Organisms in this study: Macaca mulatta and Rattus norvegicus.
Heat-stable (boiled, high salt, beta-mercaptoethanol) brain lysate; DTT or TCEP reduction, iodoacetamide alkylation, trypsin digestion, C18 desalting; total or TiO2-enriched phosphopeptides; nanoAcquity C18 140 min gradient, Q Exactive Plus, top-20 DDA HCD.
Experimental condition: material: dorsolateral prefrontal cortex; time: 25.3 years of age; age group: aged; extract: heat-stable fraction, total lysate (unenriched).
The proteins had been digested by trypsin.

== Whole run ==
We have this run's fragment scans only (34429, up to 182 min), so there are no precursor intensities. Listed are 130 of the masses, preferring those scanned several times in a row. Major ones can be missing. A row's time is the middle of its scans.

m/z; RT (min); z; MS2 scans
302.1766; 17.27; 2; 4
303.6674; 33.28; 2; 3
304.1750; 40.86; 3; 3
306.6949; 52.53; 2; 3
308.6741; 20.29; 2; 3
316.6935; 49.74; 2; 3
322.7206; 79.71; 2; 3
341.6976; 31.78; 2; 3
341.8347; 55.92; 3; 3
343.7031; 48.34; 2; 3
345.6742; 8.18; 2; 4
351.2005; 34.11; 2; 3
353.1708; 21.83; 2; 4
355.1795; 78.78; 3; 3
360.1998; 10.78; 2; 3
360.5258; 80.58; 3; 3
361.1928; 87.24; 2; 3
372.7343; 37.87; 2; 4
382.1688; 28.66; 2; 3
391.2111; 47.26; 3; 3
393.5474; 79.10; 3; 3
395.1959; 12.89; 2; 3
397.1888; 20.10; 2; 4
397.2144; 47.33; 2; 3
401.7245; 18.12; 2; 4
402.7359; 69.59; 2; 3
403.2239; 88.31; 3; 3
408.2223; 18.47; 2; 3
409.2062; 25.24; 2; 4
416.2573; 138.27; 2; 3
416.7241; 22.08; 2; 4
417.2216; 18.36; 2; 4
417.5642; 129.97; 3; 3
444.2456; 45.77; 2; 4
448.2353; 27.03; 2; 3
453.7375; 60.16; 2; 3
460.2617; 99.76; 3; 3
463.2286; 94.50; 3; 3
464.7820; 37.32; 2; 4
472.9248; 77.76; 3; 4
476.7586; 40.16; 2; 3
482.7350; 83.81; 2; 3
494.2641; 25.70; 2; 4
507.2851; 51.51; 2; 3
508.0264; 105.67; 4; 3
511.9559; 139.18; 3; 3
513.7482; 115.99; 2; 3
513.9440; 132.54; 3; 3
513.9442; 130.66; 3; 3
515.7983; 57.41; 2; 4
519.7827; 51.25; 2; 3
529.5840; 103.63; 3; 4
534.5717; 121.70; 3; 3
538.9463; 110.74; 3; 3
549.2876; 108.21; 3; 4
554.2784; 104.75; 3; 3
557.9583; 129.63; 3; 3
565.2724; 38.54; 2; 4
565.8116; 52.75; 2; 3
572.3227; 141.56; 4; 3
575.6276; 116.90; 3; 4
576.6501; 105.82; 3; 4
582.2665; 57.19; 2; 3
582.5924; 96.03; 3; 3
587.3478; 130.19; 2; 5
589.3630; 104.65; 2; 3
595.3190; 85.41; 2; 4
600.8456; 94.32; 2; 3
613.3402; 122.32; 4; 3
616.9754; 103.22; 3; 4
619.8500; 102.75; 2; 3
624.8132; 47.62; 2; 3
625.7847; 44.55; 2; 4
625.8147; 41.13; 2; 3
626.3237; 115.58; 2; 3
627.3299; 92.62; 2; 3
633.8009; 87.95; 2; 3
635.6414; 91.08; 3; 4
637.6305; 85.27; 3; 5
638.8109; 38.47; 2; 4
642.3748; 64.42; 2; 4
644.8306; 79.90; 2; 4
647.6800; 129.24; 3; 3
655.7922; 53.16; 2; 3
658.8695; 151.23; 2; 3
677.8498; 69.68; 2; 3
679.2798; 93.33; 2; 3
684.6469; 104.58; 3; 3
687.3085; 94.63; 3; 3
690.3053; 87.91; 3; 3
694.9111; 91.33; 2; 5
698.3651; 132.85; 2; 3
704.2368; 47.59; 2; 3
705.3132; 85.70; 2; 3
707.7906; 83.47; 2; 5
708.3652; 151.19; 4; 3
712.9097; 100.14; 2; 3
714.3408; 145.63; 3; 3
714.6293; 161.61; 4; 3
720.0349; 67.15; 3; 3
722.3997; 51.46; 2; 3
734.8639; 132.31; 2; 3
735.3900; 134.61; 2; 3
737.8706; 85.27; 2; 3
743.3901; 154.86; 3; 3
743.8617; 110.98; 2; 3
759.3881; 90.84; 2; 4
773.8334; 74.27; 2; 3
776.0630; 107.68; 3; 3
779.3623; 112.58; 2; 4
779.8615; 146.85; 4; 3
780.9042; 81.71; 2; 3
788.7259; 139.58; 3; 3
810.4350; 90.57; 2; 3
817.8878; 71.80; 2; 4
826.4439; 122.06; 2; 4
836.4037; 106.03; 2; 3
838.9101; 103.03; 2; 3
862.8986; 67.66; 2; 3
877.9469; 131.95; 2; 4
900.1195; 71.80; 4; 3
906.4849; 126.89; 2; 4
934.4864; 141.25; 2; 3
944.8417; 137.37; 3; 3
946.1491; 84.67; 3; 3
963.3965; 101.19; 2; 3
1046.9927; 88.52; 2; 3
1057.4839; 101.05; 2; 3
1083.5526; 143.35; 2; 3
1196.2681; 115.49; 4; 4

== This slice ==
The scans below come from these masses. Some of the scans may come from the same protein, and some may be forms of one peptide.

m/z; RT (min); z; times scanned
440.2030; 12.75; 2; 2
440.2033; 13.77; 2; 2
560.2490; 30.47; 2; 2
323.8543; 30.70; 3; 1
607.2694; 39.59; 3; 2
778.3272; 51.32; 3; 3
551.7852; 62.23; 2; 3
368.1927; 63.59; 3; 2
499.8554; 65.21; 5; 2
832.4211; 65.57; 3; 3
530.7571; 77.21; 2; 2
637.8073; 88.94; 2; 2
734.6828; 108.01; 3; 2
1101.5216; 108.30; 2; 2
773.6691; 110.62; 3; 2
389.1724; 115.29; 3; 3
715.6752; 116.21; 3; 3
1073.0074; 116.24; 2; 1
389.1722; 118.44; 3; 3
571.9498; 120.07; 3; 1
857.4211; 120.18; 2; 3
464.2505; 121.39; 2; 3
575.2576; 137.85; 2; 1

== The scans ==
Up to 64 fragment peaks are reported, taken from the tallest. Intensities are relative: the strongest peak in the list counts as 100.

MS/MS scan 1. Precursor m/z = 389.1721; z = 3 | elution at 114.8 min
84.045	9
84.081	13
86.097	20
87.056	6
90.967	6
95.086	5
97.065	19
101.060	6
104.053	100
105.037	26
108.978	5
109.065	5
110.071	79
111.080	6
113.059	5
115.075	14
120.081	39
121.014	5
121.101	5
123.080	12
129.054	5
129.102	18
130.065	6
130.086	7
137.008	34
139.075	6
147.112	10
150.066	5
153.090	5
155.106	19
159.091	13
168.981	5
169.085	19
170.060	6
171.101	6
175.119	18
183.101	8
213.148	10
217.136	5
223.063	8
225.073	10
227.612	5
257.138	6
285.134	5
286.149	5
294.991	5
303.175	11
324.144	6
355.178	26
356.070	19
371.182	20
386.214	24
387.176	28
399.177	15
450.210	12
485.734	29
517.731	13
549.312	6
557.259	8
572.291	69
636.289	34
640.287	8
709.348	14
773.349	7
Peak annotations: y1 +R at 175.119, y2 +Q at 303.175, y3 +M(+15.99) at 450.210, y4 +W at 636.289, y5 +H at 773.349, y5^2 at 387.176, y8^2 +GGF at 517.731, y2-NH3 at 286.149, y3-CH4SO at 386.214, y4-CH4SO at 572.291, y5-CH4SO at 709.348, y5-CH4SO^2 at 355.178, y8-CH4SO^2 at 485.734, int GGFH at 399.177, Imm-Q-NH3 at 84.045, Imm-M at 104.053, Imm-H at 110.071, Imm-F at 120.081, Imm-W at 159.091
Call: MGGFHWM(+15.99)QR
Posterior probability: 99%
Lower-ranked matches: none close

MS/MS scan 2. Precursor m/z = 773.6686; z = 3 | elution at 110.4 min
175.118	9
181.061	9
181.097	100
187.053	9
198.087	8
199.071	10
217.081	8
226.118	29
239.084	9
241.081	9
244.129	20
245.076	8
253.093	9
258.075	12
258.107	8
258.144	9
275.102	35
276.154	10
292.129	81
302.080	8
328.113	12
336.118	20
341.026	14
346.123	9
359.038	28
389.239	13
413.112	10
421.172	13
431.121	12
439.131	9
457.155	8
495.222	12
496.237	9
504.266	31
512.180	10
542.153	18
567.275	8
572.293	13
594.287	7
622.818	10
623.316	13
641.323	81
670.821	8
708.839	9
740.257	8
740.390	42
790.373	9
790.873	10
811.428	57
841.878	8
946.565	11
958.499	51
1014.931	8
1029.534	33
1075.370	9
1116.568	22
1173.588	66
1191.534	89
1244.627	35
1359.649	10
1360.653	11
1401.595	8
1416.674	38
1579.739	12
Peak annotations: y2 +EK at 276.154, y3 +L at 389.239, y4 +D at 504.266, y5 +H at 641.323, y6 +V at 740.390, y7 +A at 811.428, y8 +F at 958.499, y9 +A at 1029.534, y10 +S at 1116.568, y11 +G at 1173.588, y12 +A at 1244.627, y12^2 at 622.818, y13 +D at 1359.649, y14 +G at 1416.674, y14^2 at 708.839, y15 +Y at 1579.739, y15^2 at 790.373, y16^2 +C at 841.878, b2 +YQ at 292.129, b3 +E at 421.172, b6 +DTC at 740.257, b9 +YGD at 1075.370, y2-H2O at 258.144, y5-H2O at 623.316, b2-NH3 at 275.102, int DT-H2O at 199.071, int DT at 217.081, int ED at 245.076, int HD at 253.093, int QE at 258.107, int EDT-H2O at 328.113, int YGD at 336.118, int EDT at 346.123, int CYGD at 439.131, int HDLE at 495.222, y15^2 isotope at 790.873, y13 isotope at 1360.653
Call: YQEDTCYGDAGSAFAVHDLEK
Posterior probability: 99%
Lower-ranked matches: none close

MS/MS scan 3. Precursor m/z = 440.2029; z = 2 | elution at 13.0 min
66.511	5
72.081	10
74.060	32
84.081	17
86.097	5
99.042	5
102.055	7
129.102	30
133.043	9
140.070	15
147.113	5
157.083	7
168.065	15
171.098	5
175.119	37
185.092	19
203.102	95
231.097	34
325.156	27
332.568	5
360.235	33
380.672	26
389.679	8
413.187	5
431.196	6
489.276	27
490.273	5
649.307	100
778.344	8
Peak annotations: y1 +R at 175.119, y3 +GK at 360.235, y4 +E at 489.276, y5 +C(+57.02) at 649.307, y5^2 at 325.156, y6 +E at 778.344, y6^2 at 389.679, b2 +TE at 231.097, y6-H2O^2 at 380.672, a1 at 74.060, a2 at 203.102, p-H2O^2 at 431.196, Imm-K-NH3 at 84.081, Imm-E at 102.055, Imm-C(cam) at 133.043
Call: TEC(+57.02)EGKR
Posterior probability: 99%
Lower-ranked matches: none close

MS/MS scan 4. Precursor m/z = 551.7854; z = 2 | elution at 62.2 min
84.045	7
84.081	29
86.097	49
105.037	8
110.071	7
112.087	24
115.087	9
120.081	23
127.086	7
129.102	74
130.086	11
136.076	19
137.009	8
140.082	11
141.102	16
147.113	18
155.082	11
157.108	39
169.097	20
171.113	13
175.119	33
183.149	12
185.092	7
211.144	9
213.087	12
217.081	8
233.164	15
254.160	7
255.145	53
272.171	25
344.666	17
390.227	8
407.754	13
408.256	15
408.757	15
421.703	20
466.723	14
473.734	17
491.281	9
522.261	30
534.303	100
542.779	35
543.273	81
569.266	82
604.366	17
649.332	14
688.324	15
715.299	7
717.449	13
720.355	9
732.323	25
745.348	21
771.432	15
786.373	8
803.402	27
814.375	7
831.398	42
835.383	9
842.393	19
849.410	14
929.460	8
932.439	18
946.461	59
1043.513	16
Peak annotations: y1 +R at 175.119, y2 +P at 272.171, y4 +YV at 534.303, y5 +D at 649.332, y7 +AE at 849.410, y8 +P at 946.461, y8^2 at 473.734, b2 +RP at 254.160, b5 +AED at 569.266, b6 +Y at 732.323, b7 +V at 831.398, y1-H2O at 157.108, y2-NH3 at 255.145, b6-NH3 at 715.299, b7-NH3 at 814.375, a7 at 803.402, p-H2O^2 at 542.779, p-NH3^2 at 543.273, int PA-CO at 141.102, int PA at 169.097, Imm-E-H2O at 84.045, Imm-R-NH3 at 112.087, Imm-Y at 136.076
Call: RPAEDYVPR
Posterior probability: 99%
Lower-ranked matches: none close

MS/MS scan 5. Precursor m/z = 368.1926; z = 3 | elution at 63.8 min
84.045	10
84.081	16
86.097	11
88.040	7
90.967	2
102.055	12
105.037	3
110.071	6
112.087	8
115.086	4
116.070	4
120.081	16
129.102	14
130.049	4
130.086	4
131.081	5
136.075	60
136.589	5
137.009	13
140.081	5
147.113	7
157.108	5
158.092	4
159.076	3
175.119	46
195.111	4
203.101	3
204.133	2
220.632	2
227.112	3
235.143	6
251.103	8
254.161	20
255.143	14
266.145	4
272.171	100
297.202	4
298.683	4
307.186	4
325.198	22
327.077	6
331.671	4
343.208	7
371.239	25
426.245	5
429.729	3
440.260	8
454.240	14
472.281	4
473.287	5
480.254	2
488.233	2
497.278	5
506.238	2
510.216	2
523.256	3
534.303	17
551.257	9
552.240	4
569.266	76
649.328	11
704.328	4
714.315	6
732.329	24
Same neutral mass as scan 4, in a different charge state, but 2 min later. The peaks in common include that scan's b2, b5, b6, y1, y2, y4 and y5.
Peak annotations: y1 +R at 175.119, y2 +P at 272.171, y2^2 at 136.589, y3 +V at 371.239, y4 +Y at 534.303, y5 +D at 649.328, b2 +RP at 254.161, b3 +A at 325.198, b4 +E at 454.240, b5 +D at 569.266, b6 +Y at 732.329, y1-H2O at 157.108, y1-NH3 at 158.092, y2-NH3 at 255.143, b3-H2O at 307.186, b5-H2O at 551.257, b5-NH3 at 552.240, b6-H2O at 714.315, a3 at 297.202, a4 at 426.245, Imm-E-H2O at 84.045, Imm-D at 88.040, Imm-E at 102.055, Imm-R-NH3 at 112.087, Imm-Y at 136.075
Call: RPAEDYVPR
Posterior probability: 99%
Lower-ranked matches: none close

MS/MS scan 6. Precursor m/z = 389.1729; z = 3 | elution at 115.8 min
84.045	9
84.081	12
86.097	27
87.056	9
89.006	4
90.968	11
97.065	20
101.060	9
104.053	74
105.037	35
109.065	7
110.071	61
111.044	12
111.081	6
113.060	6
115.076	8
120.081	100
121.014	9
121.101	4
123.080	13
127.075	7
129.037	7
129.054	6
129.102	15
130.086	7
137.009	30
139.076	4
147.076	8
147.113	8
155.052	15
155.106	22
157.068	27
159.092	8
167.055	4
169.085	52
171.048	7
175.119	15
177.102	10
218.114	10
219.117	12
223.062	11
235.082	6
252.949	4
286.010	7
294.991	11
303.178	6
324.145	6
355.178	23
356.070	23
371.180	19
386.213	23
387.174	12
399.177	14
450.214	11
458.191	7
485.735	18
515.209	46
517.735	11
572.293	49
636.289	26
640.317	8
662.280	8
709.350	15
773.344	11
Same precursor as scan 1. Shared peaks include that scan's y1, y2, y3, y4, y5, y5^2 and y8^2.
Peak annotations: y1 +R at 175.119, y2 +Q at 303.178, y3 +M(+15.99) at 450.214, y4 +W at 636.289, y5 +H at 773.344, y5^2 at 387.174, y8^2 +GGF at 517.735, y3-CH4SO at 386.213, y4-CH4SO at 572.293, y5-CH4SO at 709.350, y5-CH4SO^2 at 355.178, y8-CH4SO^2 at 485.735, int GGFH at 399.177, Imm-Q-NH3 at 84.045, Imm-M at 104.053, Imm-H at 110.071, Imm-F at 120.081, Imm-W at 159.092
Call: MGGFHWM(+15.99)QR
Posterior probability: 99%
Lower-ranked matches: none close

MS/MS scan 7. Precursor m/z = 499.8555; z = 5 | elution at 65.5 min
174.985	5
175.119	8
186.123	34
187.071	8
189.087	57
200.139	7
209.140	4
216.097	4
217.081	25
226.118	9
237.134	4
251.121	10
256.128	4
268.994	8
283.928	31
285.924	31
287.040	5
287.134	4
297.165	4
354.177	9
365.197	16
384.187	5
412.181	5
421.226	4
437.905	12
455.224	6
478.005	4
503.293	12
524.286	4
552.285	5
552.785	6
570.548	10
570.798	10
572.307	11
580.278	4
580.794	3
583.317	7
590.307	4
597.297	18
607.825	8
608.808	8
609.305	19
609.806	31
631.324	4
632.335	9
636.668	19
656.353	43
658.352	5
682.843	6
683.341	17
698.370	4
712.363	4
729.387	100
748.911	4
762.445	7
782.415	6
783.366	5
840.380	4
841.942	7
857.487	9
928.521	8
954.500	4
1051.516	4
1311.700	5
Peak annotations: y1 +R at 175.119, y4 +SQL at 503.293, y5 +E at 632.335, y6 +P at 729.387, y6^2 at 365.197, y7 +K at 857.487, y8 +A at 928.521, y10^2 +SQ at 572.307, y11^2 +A at 607.825, y12 +P at 1311.700, y12^2 at 656.353, y12^3 at 437.905, y14^2 +GK at 748.911, y16^2 +GE at 841.942, y18^2 +PQ at 954.500, y18^3 at 636.668, y20^3 +GK at 698.370, b2 +SE at 217.081, y6-NH3 at 712.363, a2 at 189.087, int GK at 186.123, int EG at 187.071, int AK at 200.139, int SQ at 216.097, int PQ at 226.118, int PAS at 256.128, int ASQ at 287.134, int PASQ at 384.187, int PQGE at 412.181, int PASQA at 455.224, int PASQAK at 583.317, int PQGEGK at 597.297
Call: SEGEGKPQGEGKPASQAKPESQLR
Posterior probability: 99%
Lower-ranked matches: none close

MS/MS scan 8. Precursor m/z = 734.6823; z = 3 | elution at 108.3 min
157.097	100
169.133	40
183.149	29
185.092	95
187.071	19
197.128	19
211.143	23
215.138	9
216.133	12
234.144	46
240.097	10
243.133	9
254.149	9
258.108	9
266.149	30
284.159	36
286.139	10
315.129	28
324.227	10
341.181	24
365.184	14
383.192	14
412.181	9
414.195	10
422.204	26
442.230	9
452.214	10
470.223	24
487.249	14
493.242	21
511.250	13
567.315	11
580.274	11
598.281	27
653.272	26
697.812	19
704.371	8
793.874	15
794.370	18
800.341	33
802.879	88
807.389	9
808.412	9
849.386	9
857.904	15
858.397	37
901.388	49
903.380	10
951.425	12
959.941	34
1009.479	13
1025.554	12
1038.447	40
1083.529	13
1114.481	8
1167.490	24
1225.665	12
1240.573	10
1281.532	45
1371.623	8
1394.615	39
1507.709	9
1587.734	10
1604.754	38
Peak annotations: y2 +SK at 234.144, y3 +M at 365.184, y4 +G at 422.204, y5 +A at 493.242, y6 +C(+57.02) at 653.272, y7 +F at 800.341, y8 +T at 901.388, y9 +H at 1038.447, y10 +E at 1167.490, y11 +N at 1281.532, y12 +L at 1394.615, y12^2 at 697.812, y13 +I at 1507.709, y14 +P at 1604.754, y14^2 at 802.879, y17^2 +GEQ at 959.941, y18^2 +V at 1009.479, b2 +SP at 185.092, b3 +V at 284.159, b4 +G at 341.181, b5 +E at 470.223, b6 +Q at 598.281, b8 +PI at 808.412, y2-H2O at 216.133, y14-NH3 at 1587.734, y14-H2O^2 at 793.874, y14-NH3^2 at 794.370, y15-H2O^2 at 857.904, y15-NH3^2 at 858.397, y17-NH3^2 at 951.425, b3-H2O at 266.149, b5-H2O at 452.214, b6-H2O at 580.274, a2 at 157.097, a5 at 442.230, int PV-CO at 169.133, int PI-CO at 183.149, int GE at 187.071, int PV at 197.128, int PI at 211.143, int EQ-H2O at 240.097, int PVG at 254.149, int EQ at 258.108, int VGE at 286.139, int GEQ at 315.129, int PIL at 324.227, int PVGE at 383.192, int GEQP at 412.181, int VGEQ at 414.195, int PVGEQ at 511.250, int PILNE at 567.315, int PILNEH at 704.371
Call: SPVGEQPILNEHTFC(+57.02)AGMSK
Posterior probability: 99%
Lower-ranked matches: none close

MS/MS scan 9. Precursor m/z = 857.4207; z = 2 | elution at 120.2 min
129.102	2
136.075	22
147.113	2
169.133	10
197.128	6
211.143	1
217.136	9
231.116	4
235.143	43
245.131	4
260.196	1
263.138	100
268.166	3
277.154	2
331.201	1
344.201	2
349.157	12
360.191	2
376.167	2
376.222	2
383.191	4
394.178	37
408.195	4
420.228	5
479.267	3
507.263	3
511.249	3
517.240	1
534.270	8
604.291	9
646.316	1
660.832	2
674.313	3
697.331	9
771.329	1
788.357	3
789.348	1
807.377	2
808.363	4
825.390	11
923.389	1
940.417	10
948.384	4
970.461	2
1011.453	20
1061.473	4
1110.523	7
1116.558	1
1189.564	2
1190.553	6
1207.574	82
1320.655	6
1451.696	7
Peak annotations: y1 +K at 147.113, y2 +I at 260.196, y3 +C(+57.02) at 420.228, y4 +N at 534.270, y5 +Y at 697.331, y6 +Q at 825.390, y7 +D at 940.417, y8 +A at 1011.453, y9 +V at 1110.523, y10 +P at 1207.574, y10^2 at 604.291, y11 +L at 1320.655, y11^2 at 660.832, y12 +M at 1451.696, b2 +YV at 263.138, b3 +M at 394.178, b4 +L at 507.263, y1-H2O at 129.102, y4-NH3 at 517.240, y6-NH3 at 808.363, y7-NH3 at 923.389, y10-H2O at 1189.564, y10-NH3 at 1190.553, b2-H2O at 245.131, b3-H2O at 376.167, a2 at 235.143, a4 at 479.267, int PV-CO at 169.133, int PV at 197.128, int LP at 211.143, int VM at 231.116, int PVA at 268.166, int VML at 344.201, int PVAD at 383.191, int PVADQ at 511.249, int PVADQY at 674.313, Imm-Y at 136.075
Call: YVMLPVADQYNC(+57.02)IK
Posterior probability: 99%
Lower-ranked matches: none close

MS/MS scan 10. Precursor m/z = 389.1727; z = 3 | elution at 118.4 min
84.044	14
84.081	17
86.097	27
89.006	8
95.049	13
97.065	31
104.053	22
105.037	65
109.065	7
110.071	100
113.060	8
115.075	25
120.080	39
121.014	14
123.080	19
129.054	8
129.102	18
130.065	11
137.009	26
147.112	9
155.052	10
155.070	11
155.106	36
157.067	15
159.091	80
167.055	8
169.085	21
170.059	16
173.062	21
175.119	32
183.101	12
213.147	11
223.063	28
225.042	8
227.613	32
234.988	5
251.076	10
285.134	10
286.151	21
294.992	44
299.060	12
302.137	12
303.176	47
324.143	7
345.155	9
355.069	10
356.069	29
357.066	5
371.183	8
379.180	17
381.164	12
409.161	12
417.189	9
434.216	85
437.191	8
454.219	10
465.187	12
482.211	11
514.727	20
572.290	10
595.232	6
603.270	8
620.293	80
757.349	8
Peak annotations: y1 +R at 175.119, y2 +Q at 303.176, y3 +M at 434.216, y4 +W at 620.293, y5 +H at 757.349, y5^2 at 379.180, y2-NH3 at 286.151, y3-NH3 at 417.189, y4-NH3 at 603.270, y4-NH3^2 at 302.137, b4-CH4SO at 345.155, b5-CH4SO at 482.211, int FH at 285.134, int HW at 324.143, Imm-Q-NH3 at 84.044, Imm-M at 104.053, Imm-H at 110.071, Imm-F at 120.080, Imm-W at 159.091
Call: M(+15.99)GGFHWMQR
Posterior probability: 99%
Lower-ranked matches: none close

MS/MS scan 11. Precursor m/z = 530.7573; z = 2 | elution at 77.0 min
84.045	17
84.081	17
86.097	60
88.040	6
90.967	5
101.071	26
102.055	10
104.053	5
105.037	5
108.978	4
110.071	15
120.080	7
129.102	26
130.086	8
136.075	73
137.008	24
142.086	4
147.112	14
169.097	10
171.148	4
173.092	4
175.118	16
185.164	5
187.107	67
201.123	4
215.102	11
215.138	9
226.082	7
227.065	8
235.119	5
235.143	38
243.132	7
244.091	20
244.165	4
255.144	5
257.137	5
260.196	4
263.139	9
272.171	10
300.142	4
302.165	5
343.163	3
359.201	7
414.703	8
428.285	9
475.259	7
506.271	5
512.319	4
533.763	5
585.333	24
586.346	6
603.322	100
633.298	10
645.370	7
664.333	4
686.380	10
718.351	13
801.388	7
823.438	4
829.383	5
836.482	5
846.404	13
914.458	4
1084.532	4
Peak annotations: y1 +R at 175.118, y2 +P at 272.171, y3 +S at 359.201, y4 +F at 506.271, y5 +P at 603.322, y5^2 at 302.165, y6 +D at 718.351, y7 +Q at 846.404, b2 +DV at 215.102, b3 +Q at 343.163, y2-NH3 at 255.144, y7-NH3 at 829.383, y7-H2O^2 at 414.703, a1 at 88.040, a2 at 187.107, Imm-Q-NH3 at 84.045, Imm-Q at 101.071, Imm-F at 120.080
Call: DVQDPFSPR
Posterior probability: 99%
Lower-ranked matches: none close

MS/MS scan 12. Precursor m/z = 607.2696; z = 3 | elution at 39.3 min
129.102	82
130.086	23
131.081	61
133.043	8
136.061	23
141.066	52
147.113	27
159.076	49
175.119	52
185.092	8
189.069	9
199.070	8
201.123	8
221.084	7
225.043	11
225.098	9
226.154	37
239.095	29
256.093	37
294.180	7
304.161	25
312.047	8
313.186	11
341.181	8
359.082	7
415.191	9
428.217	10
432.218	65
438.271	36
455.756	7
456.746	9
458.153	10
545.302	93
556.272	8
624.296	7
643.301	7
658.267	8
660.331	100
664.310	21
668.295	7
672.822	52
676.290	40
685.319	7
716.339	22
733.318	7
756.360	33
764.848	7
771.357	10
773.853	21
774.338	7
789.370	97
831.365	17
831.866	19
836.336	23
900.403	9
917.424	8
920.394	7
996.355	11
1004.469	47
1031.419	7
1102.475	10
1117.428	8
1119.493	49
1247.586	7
Peak annotations: y1 +R at 175.119, y2 +E at 304.161, y3 +Q at 432.218, y4 +L at 545.302, y5 +D at 660.331, y6 +E at 789.370, y7 +Q at 917.424, y8 +S at 1004.469, y9 +D at 1119.493, y10 +K at 1247.586, y10^2 at 624.296, y11^2 +P at 672.822, y12^2 +S at 716.339, y13^2 +D at 773.853, y14^2 +D at 831.365, b2 +GT at 159.076, b10 at 1031.419, y3-NH3 at 415.191, y5-NH3 at 643.301, y6-H2O at 771.357, y7-NH3 at 900.403, y9-NH3 at 1102.475, y11-NH3^2 at 664.310, y13-H2O^2 at 764.848, b2-H2O at 141.066, b3-H2O at 256.093, b5-H2O at 458.153, a2 at 131.081, int SP at 185.092, int PK at 226.154, int SPK at 313.186, int PKD at 341.181, int PKDSQ at 556.272, int PKDSQE at 685.319, y14^2 isotope at 831.866
Call: GTDDSPKDSQEDLQER
Posterior probability: 99%
Lower-ranked matches: none close

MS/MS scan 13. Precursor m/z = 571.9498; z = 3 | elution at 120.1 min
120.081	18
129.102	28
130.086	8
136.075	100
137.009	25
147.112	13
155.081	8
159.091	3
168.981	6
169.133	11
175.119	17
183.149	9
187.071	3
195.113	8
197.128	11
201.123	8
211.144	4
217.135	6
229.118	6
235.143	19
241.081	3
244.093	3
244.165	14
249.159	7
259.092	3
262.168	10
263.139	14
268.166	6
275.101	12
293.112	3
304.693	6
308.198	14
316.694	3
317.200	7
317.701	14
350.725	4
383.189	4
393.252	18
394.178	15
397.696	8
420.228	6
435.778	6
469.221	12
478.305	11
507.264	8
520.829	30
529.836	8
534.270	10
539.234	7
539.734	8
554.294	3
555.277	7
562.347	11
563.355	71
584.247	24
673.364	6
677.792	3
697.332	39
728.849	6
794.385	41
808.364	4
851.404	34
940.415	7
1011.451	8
The same neutral mass as scan 9, in a different charge state and at about the same time. Shared peaks include scan 9's b3, b4, y1, y3, y4, y5, y7 and y8.
Peak annotations: y1 +K at 147.112, y3 +C(+57.02)I at 420.228, y4 +N at 534.270, y5 +Y at 697.332, y7 +DQ at 940.415, y8 +A at 1011.451, b2 +YV at 263.139, b3 +M at 394.178, b4 +L at 507.264, y1-H2O at 129.102, y1-NH3 at 130.086, y6-NH3 at 808.364, a2 at 235.143, int PVA at 268.166, int PVAD at 383.189, Imm-Y at 136.075
Call: YVMLPVADQYNC(+57.02)IK
Posterior probability: 99%
Lower-ranked matches: none close

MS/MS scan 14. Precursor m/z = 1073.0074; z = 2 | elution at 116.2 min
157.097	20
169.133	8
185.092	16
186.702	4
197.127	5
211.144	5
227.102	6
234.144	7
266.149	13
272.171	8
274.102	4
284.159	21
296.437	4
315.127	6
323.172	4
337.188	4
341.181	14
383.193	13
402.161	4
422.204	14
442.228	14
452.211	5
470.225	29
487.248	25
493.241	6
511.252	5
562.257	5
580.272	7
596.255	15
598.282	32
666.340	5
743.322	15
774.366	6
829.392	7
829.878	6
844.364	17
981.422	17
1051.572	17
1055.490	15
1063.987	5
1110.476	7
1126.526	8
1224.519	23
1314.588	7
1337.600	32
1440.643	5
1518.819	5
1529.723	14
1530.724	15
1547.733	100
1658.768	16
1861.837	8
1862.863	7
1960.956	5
Against scan 8, the neutral mass is about 57.02 Da lighter. Recurring here: that scan's b2, b3, b4, b5, b6, y2, y4 and y5. Shifted by that mass: that scan's y6 to 596.255, y7 to 743.322, y8 to 844.364, y9 to 981.422, y10 to 1110.476.
Peak annotations: y2 +SK at 234.144, y4 +GM at 422.204, y5 +A at 493.241, y6 +C at 596.255, y7 +F at 743.322, y8 +T at 844.364, y9 +H at 981.422, y10 +E at 1110.476, y11 +N at 1224.519, y12 +L at 1337.600, y14 +PI at 1547.733, y14^2 at 774.366, y17 +GEQ at 1861.837, y18 +V at 1960.956, b2 +SP at 185.092, b3 +V at 284.159, b4 +G at 341.181, b5 +E at 470.225, b6 +Q at 598.282, y14-H2O at 1529.723, y14-NH3 at 1530.724, y15-NH3 at 1658.768, y15-H2O^2 at 829.392, y15-NH3^2 at 829.878, b3-H2O at 266.149, b4-H2O at 323.172, b5-H2O at 452.211, b6-H2O at 580.272, a2 at 157.097, a5 at 442.228, p-H2O^2 at 1063.987, int PV-CO at 169.133, int PV at 197.127, int PI at 211.144, int GEQ at 315.127, int PVGE at 383.193, int PVGEQ at 511.252
Call: SPVGEQPILNEHTFCAGMSK
Posterior probability: 99%
Lower-ranked matches: none close

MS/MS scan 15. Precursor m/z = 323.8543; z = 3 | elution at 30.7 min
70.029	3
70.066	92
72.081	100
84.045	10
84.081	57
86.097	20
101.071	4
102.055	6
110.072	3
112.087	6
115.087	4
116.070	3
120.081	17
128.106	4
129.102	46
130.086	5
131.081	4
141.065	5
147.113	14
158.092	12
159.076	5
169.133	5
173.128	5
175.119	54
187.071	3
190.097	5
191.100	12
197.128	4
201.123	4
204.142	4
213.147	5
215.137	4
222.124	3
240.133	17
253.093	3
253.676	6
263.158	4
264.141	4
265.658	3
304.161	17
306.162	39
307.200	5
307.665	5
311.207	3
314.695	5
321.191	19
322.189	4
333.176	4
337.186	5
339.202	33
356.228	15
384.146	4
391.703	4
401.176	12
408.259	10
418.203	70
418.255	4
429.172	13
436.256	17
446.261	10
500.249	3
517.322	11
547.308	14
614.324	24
Peak annotations: y1 +R at 175.119, y2 +E at 304.161, y3 +N at 418.203, y5 +PV at 614.324, y5^2 at 307.665, b3 +QKV at 356.228, y1-NH3 at 158.092, y3-NH3 at 401.176, y4-NH3 at 500.249, b2-NH3 at 240.133, b3-NH3 at 339.202, b4-NH3 at 436.256, a1 at 101.071, int VP-CO at 169.133, int VP at 197.128, Imm-P at 70.066, Imm-V at 72.081, Imm-E-H2O at 84.045, Imm-K-NH3 at 84.081, Imm-E at 102.055, Imm-R-NH3 at 112.087
Call: QKVPVNER
Posterior probability: 95%
Lower-ranked matches: none close

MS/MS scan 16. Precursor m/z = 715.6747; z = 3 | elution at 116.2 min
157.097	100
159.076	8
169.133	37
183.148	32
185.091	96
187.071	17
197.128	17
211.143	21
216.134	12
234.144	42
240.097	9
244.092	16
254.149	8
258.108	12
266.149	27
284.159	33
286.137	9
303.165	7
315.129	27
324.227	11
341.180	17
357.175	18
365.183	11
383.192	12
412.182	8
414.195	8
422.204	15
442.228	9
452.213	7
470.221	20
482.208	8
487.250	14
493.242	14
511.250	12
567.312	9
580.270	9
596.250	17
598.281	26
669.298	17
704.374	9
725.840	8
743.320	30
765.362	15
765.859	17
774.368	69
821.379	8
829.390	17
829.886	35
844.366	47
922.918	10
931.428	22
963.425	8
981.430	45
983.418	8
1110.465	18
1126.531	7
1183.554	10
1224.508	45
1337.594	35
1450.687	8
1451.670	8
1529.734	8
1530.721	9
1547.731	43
Same neutral mass as scan 14, at another charge and at about the same time. Recurring here: that scan's y7, y8, y9, y10, y11, y12, y14 and y14^2.
Peak annotations: y2 +SK at 234.144, y3 +M at 365.183, y4 +G at 422.204, y5 +A at 493.242, y6 +C at 596.250, y7 +F at 743.320, y8 +T at 844.366, y9 +H at 981.430, y10 +E at 1110.465, y11 +N at 1224.508, y12 +L at 1337.594, y12^2 at 669.298, y13 +I at 1450.687, y13^2 at 725.840, y14 +P at 1547.731, y14^2 at 774.368, y17^2 +GEQ at 931.428, b2 +SP at 185.091, b3 +V at 284.159, b4 +G at 341.180, b5 +E at 470.221, b6 +Q at 598.281, y2-H2O at 216.134, y9-H2O^2 at 482.208, y14-H2O^2 at 765.362, y14-NH3^2 at 765.859, y15-H2O^2 at 829.390, y15-NH3^2 at 829.886, y17-NH3^2 at 922.918, b3-H2O at 266.149, b5-H2O at 452.213, b6-H2O at 580.270, a2 at 157.097, a5 at 442.228, int GE-CO at 159.076, int PV-CO at 169.133, int PI-CO at 183.148, int GE at 187.071, int PV at 197.128, int PI at 211.143, int EQ-H2O at 240.097, int NE at 244.092, int PVG at 254.149, int EQ at 258.108, int VGE at 286.137, int GEQ at 315.129, int PIL at 324.227, int LNE at 357.175, int PVGE at 383.192, int GEQP at 412.182, int VGEQ at 414.195, int PVGEQ at 511.250, int PILNE at 567.312, int PILNEH at 704.374
Call: SPVGEQPILNEHTFCAGMSK
Posterior probability: 99%
Lower-ranked matches: none close

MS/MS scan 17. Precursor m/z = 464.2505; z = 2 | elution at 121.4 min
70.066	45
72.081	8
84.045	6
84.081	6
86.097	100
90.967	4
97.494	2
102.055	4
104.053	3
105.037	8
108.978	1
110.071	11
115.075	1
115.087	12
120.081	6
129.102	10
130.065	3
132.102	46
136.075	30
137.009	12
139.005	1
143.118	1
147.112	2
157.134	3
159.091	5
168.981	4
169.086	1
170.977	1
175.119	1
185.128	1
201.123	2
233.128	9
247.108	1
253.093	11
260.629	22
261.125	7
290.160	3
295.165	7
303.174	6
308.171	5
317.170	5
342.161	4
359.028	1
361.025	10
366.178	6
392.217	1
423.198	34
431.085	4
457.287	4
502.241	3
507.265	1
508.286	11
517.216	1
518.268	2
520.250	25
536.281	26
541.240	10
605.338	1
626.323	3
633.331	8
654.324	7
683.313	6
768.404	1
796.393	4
Peak annotations: y1 +L at 132.102, y2 +Y at 295.165, y3 +P at 392.217, b3 +GLH at 308.171, b4 +D at 423.198, b5 +I at 536.281, b6 +P at 633.331, b6^2 at 317.170, b7 +Y at 796.393, b3-H2O at 290.160, b5-H2O at 518.268, a2 at 143.118, a5 at 508.286, a6 at 605.338, a7 at 768.404, int PY-CO at 233.128, int HD at 253.093, int PY at 261.125, int LHD at 366.178, Imm-P at 70.066, Imm-L/I at 86.097, Imm-H at 110.071, Imm-Y at 136.075
Call: GLHDIPYL
Posterior probability: 98%
Lower-ranked matches: none close

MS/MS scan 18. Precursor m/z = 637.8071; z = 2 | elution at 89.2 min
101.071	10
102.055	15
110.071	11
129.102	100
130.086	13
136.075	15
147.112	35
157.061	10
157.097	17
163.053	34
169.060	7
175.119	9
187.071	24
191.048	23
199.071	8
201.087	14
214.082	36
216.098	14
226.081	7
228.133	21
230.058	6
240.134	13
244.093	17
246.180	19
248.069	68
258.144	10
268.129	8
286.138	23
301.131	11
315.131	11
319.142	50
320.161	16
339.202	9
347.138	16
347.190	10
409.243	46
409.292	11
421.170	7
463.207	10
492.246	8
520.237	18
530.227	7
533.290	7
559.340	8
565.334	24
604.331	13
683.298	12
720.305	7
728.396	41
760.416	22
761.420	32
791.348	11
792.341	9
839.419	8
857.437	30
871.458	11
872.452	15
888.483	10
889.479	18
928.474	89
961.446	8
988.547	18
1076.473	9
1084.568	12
Peak annotations: y1 +K at 147.112, y2 +V at 246.180, y3 +Y at 409.243, y5 +GV at 565.334, y6 +Y at 728.396, y7 +E at 857.437, y8 +A at 928.474, y10 +GV at 1084.568, b2 +SC at 191.048, b3 +G at 248.069, b4 +V at 347.138, y1-H2O at 129.102, y1-NH3 at 130.086, b3-H2O at 230.058, a2 at 163.053, a4 at 319.142, int GVA at 228.133, int YGV at 320.161, int AEYG at 421.170, Imm-E at 102.055, Imm-Y at 136.075
Call: SCGVAEYGVYVK
Posterior probability: 99%
Lower-ranked matches: none close

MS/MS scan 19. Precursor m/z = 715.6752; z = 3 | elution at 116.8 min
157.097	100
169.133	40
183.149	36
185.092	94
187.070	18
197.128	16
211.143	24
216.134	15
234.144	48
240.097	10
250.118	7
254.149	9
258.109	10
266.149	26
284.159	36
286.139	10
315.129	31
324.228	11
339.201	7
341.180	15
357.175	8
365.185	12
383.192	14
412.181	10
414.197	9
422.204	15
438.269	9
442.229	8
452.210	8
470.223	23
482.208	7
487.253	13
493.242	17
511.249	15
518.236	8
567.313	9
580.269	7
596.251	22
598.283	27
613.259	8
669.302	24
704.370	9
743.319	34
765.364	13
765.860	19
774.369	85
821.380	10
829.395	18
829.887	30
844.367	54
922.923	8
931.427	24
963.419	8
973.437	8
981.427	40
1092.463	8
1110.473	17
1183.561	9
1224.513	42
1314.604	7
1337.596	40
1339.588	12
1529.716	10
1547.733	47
Same precursor as scan 16. Recurring here: scan 16's y9, y10, y11, y12, y12^2, y14, y14^2 and y17^2.
Peak annotations: y2 +SK at 234.144, y3 +M at 365.185, y4 +G at 422.204, y5 +A at 493.242, y6 +C at 596.251, y7 +F at 743.319, y8 +T at 844.367, y9 +H at 981.427, y10 +E at 1110.473, y11 +N at 1224.513, y12 +L at 1337.596, y12^2 at 669.302, y14 +PI at 1547.733, y14^2 at 774.369, y17^2 +GEQ at 931.427, b2 +SP at 185.092, b3 +V at 284.159, b4 +G at 341.180, b5 +E at 470.223, b6 +Q at 598.283, y2-H2O at 216.134, y9-H2O at 963.419, y9-H2O^2 at 482.208, y10-H2O at 1092.463, y14-H2O at 1529.716, y14-H2O^2 at 765.364, y14-NH3^2 at 765.860, y15-H2O^2 at 829.395, y15-NH3^2 at 829.887, y17-NH3^2 at 922.923, b3-H2O at 266.149, b5-H2O at 452.210, b6-H2O at 580.269, a2 at 157.097, a5 at 442.229, int PV-CO at 169.133, int PI-CO at 183.149, int GE at 187.070, int PV at 197.128, int PI at 211.143, int EQ-H2O at 240.097, int PVG at 254.149, int EQ at 258.109, int VGE at 286.139, int GEQ at 315.129, int PIL at 324.228, int QPI at 339.201, int LNE at 357.175, int PVGE at 383.192, int GEQP at 412.181, int VGEQ at 414.197, int PILN at 438.269, int PVGEQ at 511.249, int PILNE at 567.313, int PILNEH at 704.370
Call: SPVGEQPILNEHTFCAGMSK
Posterior probability: 99%
Lower-ranked matches: none close

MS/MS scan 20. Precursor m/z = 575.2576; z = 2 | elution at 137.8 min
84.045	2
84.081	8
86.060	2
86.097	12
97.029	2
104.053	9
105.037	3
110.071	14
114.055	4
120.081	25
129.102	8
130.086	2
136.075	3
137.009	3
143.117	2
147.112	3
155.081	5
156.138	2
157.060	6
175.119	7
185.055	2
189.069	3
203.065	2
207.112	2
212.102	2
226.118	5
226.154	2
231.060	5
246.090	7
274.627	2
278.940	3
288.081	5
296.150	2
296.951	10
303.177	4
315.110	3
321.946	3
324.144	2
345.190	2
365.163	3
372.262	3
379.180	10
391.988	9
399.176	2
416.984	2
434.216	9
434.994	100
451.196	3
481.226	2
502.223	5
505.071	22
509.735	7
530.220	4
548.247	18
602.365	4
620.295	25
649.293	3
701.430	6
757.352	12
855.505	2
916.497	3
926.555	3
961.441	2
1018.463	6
Against scan 1, the neutral mass is about 15.99 Da lighter. Shared peaks include that scan's y1 and y2. Moved by the same mass, divided by the ion's charge: that scan's y3 to 434.216, y4 to 620.295, y5 to 757.352, y5^2 to 379.180, y8^2 to 509.735.
Peak annotations: y1 +R at 175.119, y2 +Q at 303.177, y3 +M at 434.216, y4 +W at 620.295, y5 +H at 757.352, y5^2 at 379.180, y7 +GF at 961.441, y7^2 at 481.226, y8 +G at 1018.463, y8^2 at 509.735, b2 +MG at 189.069, b3 +G at 246.090, b5 +FH at 530.220, a5 at 502.223, int GGFH at 399.176, Imm-Q-NH3 at 84.045, Imm-M at 104.053, Imm-H at 110.071, Imm-F at 120.081
Call: MGGFHWMQR
Posterior probability: 99%
Lower-ranked matches: none close
Probable co-eluting peptide: KGVLFGVPGAFTPGC(+57.02)SK (3+, m/z 574.64): y1 at 147.112, y4 at 451.196, y5 at 548.247, b6 at 602.365, y6 at 649.293, b7 at 701.430, b9 at 855.505

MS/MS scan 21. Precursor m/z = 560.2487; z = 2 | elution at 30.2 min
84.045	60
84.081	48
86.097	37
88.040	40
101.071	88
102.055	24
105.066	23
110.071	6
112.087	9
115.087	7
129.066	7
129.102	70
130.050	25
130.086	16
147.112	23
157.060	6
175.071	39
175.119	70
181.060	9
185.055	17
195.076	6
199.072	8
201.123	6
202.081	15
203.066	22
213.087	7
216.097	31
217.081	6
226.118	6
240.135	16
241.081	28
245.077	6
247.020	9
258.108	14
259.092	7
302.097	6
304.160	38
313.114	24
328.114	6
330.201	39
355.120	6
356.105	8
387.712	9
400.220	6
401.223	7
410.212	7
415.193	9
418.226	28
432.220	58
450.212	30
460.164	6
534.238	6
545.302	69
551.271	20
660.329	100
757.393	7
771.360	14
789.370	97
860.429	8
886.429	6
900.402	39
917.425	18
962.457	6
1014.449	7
Compared with scan 12, the neutral mass is about 700.30 Da lighter. Shared peaks include that scan's y1, y2, y3, y4, y5, y6 and y7.
Peak annotations: y1 +R at 175.119, y2 +E at 304.160, y3 +Q at 432.220, y4 +L at 545.302, y5 +D at 660.329, y6 +E at 789.370, y7 +Q at 917.425, b2 +DS at 203.066, b4 +QE at 460.164, y3-NH3 at 415.193, y6-H2O at 771.360, y7-NH3 at 900.402, y7-H2O^2 at 450.212, b2-H2O at 185.055, b3-H2O at 313.114, a1 at 88.040, a2 at 175.071, int SQ at 216.097, int ED-CO at 217.081, int ED at 245.077, int QE at 258.108, Imm-E-H2O at 84.045, Imm-L/I at 86.097, Imm-Q at 101.071, Imm-E at 102.055, Imm-R-NH3 at 112.087
Call: DSQEDLQER
Posterior probability: 99%
Lower-ranked matches: none close

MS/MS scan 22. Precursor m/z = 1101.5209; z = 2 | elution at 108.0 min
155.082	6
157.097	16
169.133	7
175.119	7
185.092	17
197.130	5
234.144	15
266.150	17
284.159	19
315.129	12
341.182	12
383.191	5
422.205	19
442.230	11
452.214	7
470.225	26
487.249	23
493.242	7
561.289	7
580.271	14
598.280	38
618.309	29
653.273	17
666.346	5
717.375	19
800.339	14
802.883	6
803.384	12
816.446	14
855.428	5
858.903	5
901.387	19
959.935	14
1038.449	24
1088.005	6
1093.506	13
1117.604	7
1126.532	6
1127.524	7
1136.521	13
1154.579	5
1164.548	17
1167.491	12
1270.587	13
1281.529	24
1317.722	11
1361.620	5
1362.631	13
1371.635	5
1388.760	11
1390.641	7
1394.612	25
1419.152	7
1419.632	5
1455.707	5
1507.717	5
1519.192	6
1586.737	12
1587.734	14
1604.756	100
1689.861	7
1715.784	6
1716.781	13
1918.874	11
The same neutral mass as scan 8, in a different charge state and at about the same time. Recurring here: that scan's y9, y10, y11, y12, y13, y14, y14^2 and y17^2.
Peak annotations: y2 +SK at 234.144, y4 +GM at 422.205, y5 +A at 493.242, y6 +C(+57.02) at 653.273, y7 +F at 800.339, y8 +T at 901.387, y9 +H at 1038.449, y10 +E at 1167.491, y11 +N at 1281.529, y12 +L at 1394.612, y13 +I at 1507.717, y14 +P at 1604.756, y14^2 at 802.883, y17 +GEQ at 1918.874, y17^2 at 959.935, b2 +SP at 185.092, b3 +V at 284.159, b4 +G at 341.182, b5 +E at 470.225, b6 +Q at 598.280, y14-H2O at 1586.737, y14-NH3 at 1587.734, y15-NH3 at 1715.784, b3-H2O at 266.150, b5-H2O at 452.214, b6-H2O at 580.271, a2 at 157.097, a5 at 442.230, int PV-CO at 169.133, int PV at 197.130, int GEQ at 315.129, int PVGE at 383.191, y14^2 isotope at 803.384
Call: SPVGEQPILNEHTFC(+57.02)AGMSK
Posterior probability: 99%
Lower-ranked matches: none close

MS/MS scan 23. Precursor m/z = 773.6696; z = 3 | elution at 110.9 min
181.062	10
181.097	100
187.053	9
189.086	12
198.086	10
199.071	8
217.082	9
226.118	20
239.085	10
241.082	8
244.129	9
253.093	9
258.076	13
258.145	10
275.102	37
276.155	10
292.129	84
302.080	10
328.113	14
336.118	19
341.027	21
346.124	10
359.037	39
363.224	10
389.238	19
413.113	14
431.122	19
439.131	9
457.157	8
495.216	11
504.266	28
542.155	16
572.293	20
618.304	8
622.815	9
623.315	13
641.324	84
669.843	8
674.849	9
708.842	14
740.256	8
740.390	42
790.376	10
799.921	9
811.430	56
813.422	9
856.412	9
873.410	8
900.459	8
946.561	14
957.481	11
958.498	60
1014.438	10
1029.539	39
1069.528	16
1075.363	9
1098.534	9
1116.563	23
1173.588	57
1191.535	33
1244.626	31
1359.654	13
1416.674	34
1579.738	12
The same precursor as scan 2. The peaks in common include that scan's y11, y12, y12^2, y13, y14, y14^2, y15 and y15^2.
Peak annotations: y2 +EK at 276.155, y3 +L at 389.238, y4 +D at 504.266, y5 +H at 641.324, y6 +V at 740.390, y7 +A at 811.430, y8 +F at 958.498, y9 +A at 1029.539, y10 +S at 1116.563, y11 +G at 1173.588, y12 +A at 1244.626, y12^2 at 622.815, y13 +D at 1359.654, y14 +G at 1416.674, y14^2 at 708.842, y15 +Y at 1579.738, y15^2 at 790.376, y19^2 at 1014.438, b2 +YQ at 292.129, b6 at 740.256, b9 +YGD at 1075.363, y2-H2O at 258.145, y5-H2O at 623.315, b2-NH3 at 275.102, int DT-CO at 189.086, int DT-H2O at 199.071, int DT at 217.082, int HD at 253.093, int EDT-H2O at 328.113, int YGD at 336.118, int EDT at 346.124, int CYGD at 439.131, int HDLE at 495.216
Call: YQEDTCYGDAGSAFAVHDLEK
Posterior probability: 99%
Lower-ranked matches: none close

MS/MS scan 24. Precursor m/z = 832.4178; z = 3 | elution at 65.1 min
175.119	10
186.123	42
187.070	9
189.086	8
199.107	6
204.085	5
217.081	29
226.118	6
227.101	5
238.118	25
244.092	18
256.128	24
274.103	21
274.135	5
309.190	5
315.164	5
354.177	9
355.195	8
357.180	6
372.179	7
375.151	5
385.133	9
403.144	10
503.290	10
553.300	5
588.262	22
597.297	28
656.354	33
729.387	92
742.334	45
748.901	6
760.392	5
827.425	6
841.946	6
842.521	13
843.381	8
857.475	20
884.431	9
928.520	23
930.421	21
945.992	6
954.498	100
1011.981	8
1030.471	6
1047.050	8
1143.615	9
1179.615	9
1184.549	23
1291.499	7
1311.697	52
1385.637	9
Same neutral mass as scan 7, in a different charge state and at about the same time. Shared peaks include scan 7's y6, y7, y8, y12, y12^2, y14^2, y16^2 and y18^2.
Peak annotations: y1 +R at 175.119, y4 +SQL at 503.290, y6 +PE at 729.387, y7 +K at 857.475, y8 +A at 928.520, y10 +SQ at 1143.615, y12 +PA at 1311.697, y12^2 at 656.354, y14^2 +GK at 748.901, y16^2 +GE at 841.946, y18^2 +PQ at 954.498, y20^2 +GK at 1047.050, y22^3 +GE at 760.392, b2 +SE at 217.081, b3 +G at 274.103, b4 +E at 403.144, b6 +GK at 588.262, b12 at 1184.549, y18-NH3^2 at 945.992, b4-H2O at 385.133, a2 at 189.086, a4 at 375.151, int GK at 186.123, int EG at 187.070, int PE-CO at 199.107, int PQ at 226.118, int PE at 227.101, int PAS-H2O at 238.118, int GEG at 244.092, int PAS at 256.128, int EGK at 315.164, int KPE at 355.195, int PQGEGK at 597.297
Call: SEGEGKPQGEGKPASQAKPESQLR
Posterior probability: 99%
Lower-ranked matches: none close

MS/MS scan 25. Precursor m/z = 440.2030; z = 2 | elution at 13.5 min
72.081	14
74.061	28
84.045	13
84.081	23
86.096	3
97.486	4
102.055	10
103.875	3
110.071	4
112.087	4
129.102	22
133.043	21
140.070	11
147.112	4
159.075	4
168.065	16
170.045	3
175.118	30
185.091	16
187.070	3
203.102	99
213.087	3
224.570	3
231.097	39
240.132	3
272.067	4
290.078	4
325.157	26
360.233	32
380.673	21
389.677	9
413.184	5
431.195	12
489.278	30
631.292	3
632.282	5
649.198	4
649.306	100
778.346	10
The same precursor as scan 3. The peaks in common include scan 3's b2, y1, y3, y4, y5, y5^2, y6 and y6^2.
Peak annotations: y1 +R at 175.118, y3 +GK at 360.233, y4 +E at 489.278, y5 +C(+57.02) at 649.306, y5^2 at 325.157, y6 +E at 778.346, y6^2 at 389.677, b2 +TE at 231.097, y5-H2O at 631.292, y5-NH3 at 632.282, y6-H2O^2 at 380.673, b2-H2O at 213.087, a1 at 74.061, a2 at 203.102, p-H2O^2 at 431.195, int EG-CO at 159.075, int EG at 187.070, int EC(+57.02)-H2O at 272.067, int EC(+57.02) at 290.078, Imm-E-H2O at 84.045, Imm-K-NH3 at 84.081, Imm-E at 102.055, Imm-R-NH3 at 112.087, Imm-C(cam) at 133.043
Call: TEC(+57.02)EGKR
Posterior probability: 99%
Lower-ranked matches: none close

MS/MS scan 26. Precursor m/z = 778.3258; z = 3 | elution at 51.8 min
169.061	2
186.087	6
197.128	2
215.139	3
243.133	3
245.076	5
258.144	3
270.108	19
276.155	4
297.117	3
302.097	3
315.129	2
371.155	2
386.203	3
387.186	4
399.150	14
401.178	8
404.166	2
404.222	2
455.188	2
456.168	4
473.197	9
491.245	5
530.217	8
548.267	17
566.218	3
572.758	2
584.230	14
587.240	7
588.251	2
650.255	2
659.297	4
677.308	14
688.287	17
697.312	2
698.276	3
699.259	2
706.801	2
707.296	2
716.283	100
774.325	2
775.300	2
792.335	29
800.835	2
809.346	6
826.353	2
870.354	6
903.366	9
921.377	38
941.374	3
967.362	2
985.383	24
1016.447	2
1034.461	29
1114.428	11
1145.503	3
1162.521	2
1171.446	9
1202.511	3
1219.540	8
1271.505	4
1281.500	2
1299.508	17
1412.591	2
Peak annotations: y2 +EK at 276.155, y4 +SQ at 491.245, y5 +G at 548.267, y6 +E at 677.308, y7 +D at 792.335, y8 +E at 921.377, y9 +L at 1034.461, y10 +Q at 1162.521, y11 +G at 1219.540, y15^2 at 809.346, b3 +RED at 401.178, b4 +E at 530.217, b5 +G at 587.240, b6 +E at 716.283, b8 +PG at 870.354, b9 +D at 985.383, b10 +E at 1114.428, b11 +G at 1171.446, b12 +Q at 1299.508, b12^2 at 650.255, b13 +L at 1412.591, b13^2 at 706.801, y2-H2O at 258.144, y3-H2O at 386.203, y3-NH3 at 387.186, y6-H2O at 659.297, y7-H2O at 774.325, y8-H2O at 903.366, y9-H2O at 1016.447, y10-NH3 at 1145.503, y10-H2O^2 at 572.758, y11-NH3 at 1202.511, y15-NH3^2 at 800.835, b6-H2O at 698.276, b6-NH3 at 699.259, b12-H2O at 1281.500, a6 at 688.287, a12 at 1271.505, int GQ at 186.087, int LE-CO at 215.139, int LE at 243.133, int ED at 245.076, int PGD at 270.108, int EGQ-H2O at 297.117, int DEG at 302.097, int EGQ at 315.129, int EPGD at 399.150, int PGDEG at 456.168, int PGDEGQ at 584.230
Call: REDEGEPGDEGQLEDEGSQEK
Posterior probability: 99%
Lower-ranked matches: none close

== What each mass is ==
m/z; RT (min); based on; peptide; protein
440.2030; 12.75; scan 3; TEC(+57.02)EGKR; TCEAL3
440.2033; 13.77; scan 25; TEC(+57.02)EGKR; TCEAL3
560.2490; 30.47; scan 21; DSQEDLQER; TCEAL3
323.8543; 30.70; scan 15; QKVPVNER; Peptidase S1 domain-containing protein (G7NQN4)
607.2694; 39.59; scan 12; GTDDSPKDSQEDLQER; TCEAL3
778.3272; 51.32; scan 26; REDEGEPGDEGQLEDEGSQEK; TCEAL3
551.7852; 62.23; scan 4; RPAEDYVPR; TCEAL3
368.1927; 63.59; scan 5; RPAEDYVPR; TCEAL3
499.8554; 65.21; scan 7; SEGEGKPQGEGKPASQAKPESQLR; TCEAL3
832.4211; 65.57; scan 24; SEGEGKPQGEGKPASQAKPESQLR; TCEAL3
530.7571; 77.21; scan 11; DVQDPFSPR; TCEAL3
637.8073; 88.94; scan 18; SCGVAEYGVYVK; Peptidase S1 domain-containing protein (G7NQN4)
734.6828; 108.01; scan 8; SPVGEQPILNEHTFC(+57.02)AGMSK; Peptidase S1 domain-containing protein (G7NQN4)
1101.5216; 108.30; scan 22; SPVGEQPILNEHTFC(+57.02)AGMSK; Peptidase S1 domain-containing protein (G7NQN4)
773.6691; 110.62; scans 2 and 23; YQEDTCYGDAGSAFAVHDLEK; Peptidase S1 domain-containing protein (G7NQN4)
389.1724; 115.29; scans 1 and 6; MGGFHWM(+15.99)QR; TCEAL3
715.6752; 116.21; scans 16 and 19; SPVGEQPILNEHTFCAGMSK; Peptidase S1 domain-containing protein (G7NQN4)
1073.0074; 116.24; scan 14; SPVGEQPILNEHTFCAGMSK; Peptidase S1 domain-containing protein (G7NQN4)
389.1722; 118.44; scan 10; M(+15.99)GGFHWMQR; TCEAL3
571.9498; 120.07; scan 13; YVMLPVADQYNC(+57.02)IK; Peptidase S1 domain-containing protein (G7NQN4)
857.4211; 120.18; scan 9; YVMLPVADQYNC(+57.02)IK; Peptidase S1 domain-containing protein (G7NQN4)
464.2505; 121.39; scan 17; GLHDIPYL; TCEAL3
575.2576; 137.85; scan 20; MGGFHWMQR; TCEAL3

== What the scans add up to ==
- Scans 1, 3, 4, 5, 6, 7, 10, 11, 12, 17, 20, 21, 24, 25 and 26: 9 peptides of Transcription elongation factor A protein-like 3 (TCEAL3, H9FQJ4). These scans cover residues 42-68, 72-95, 100-108, 117-132, 159-176 and 193-200 of its 200 residues.
- Scans 2, 8, 9, 13, 14, 15, 16, 18, 19, 22 and 23: 5 peptides of Peptidase S1 domain-containing protein (EGK_12957, G7NQN4). These scans cover residues 235-242, 279-292, 307-347 and 361-372 of its 387 residues.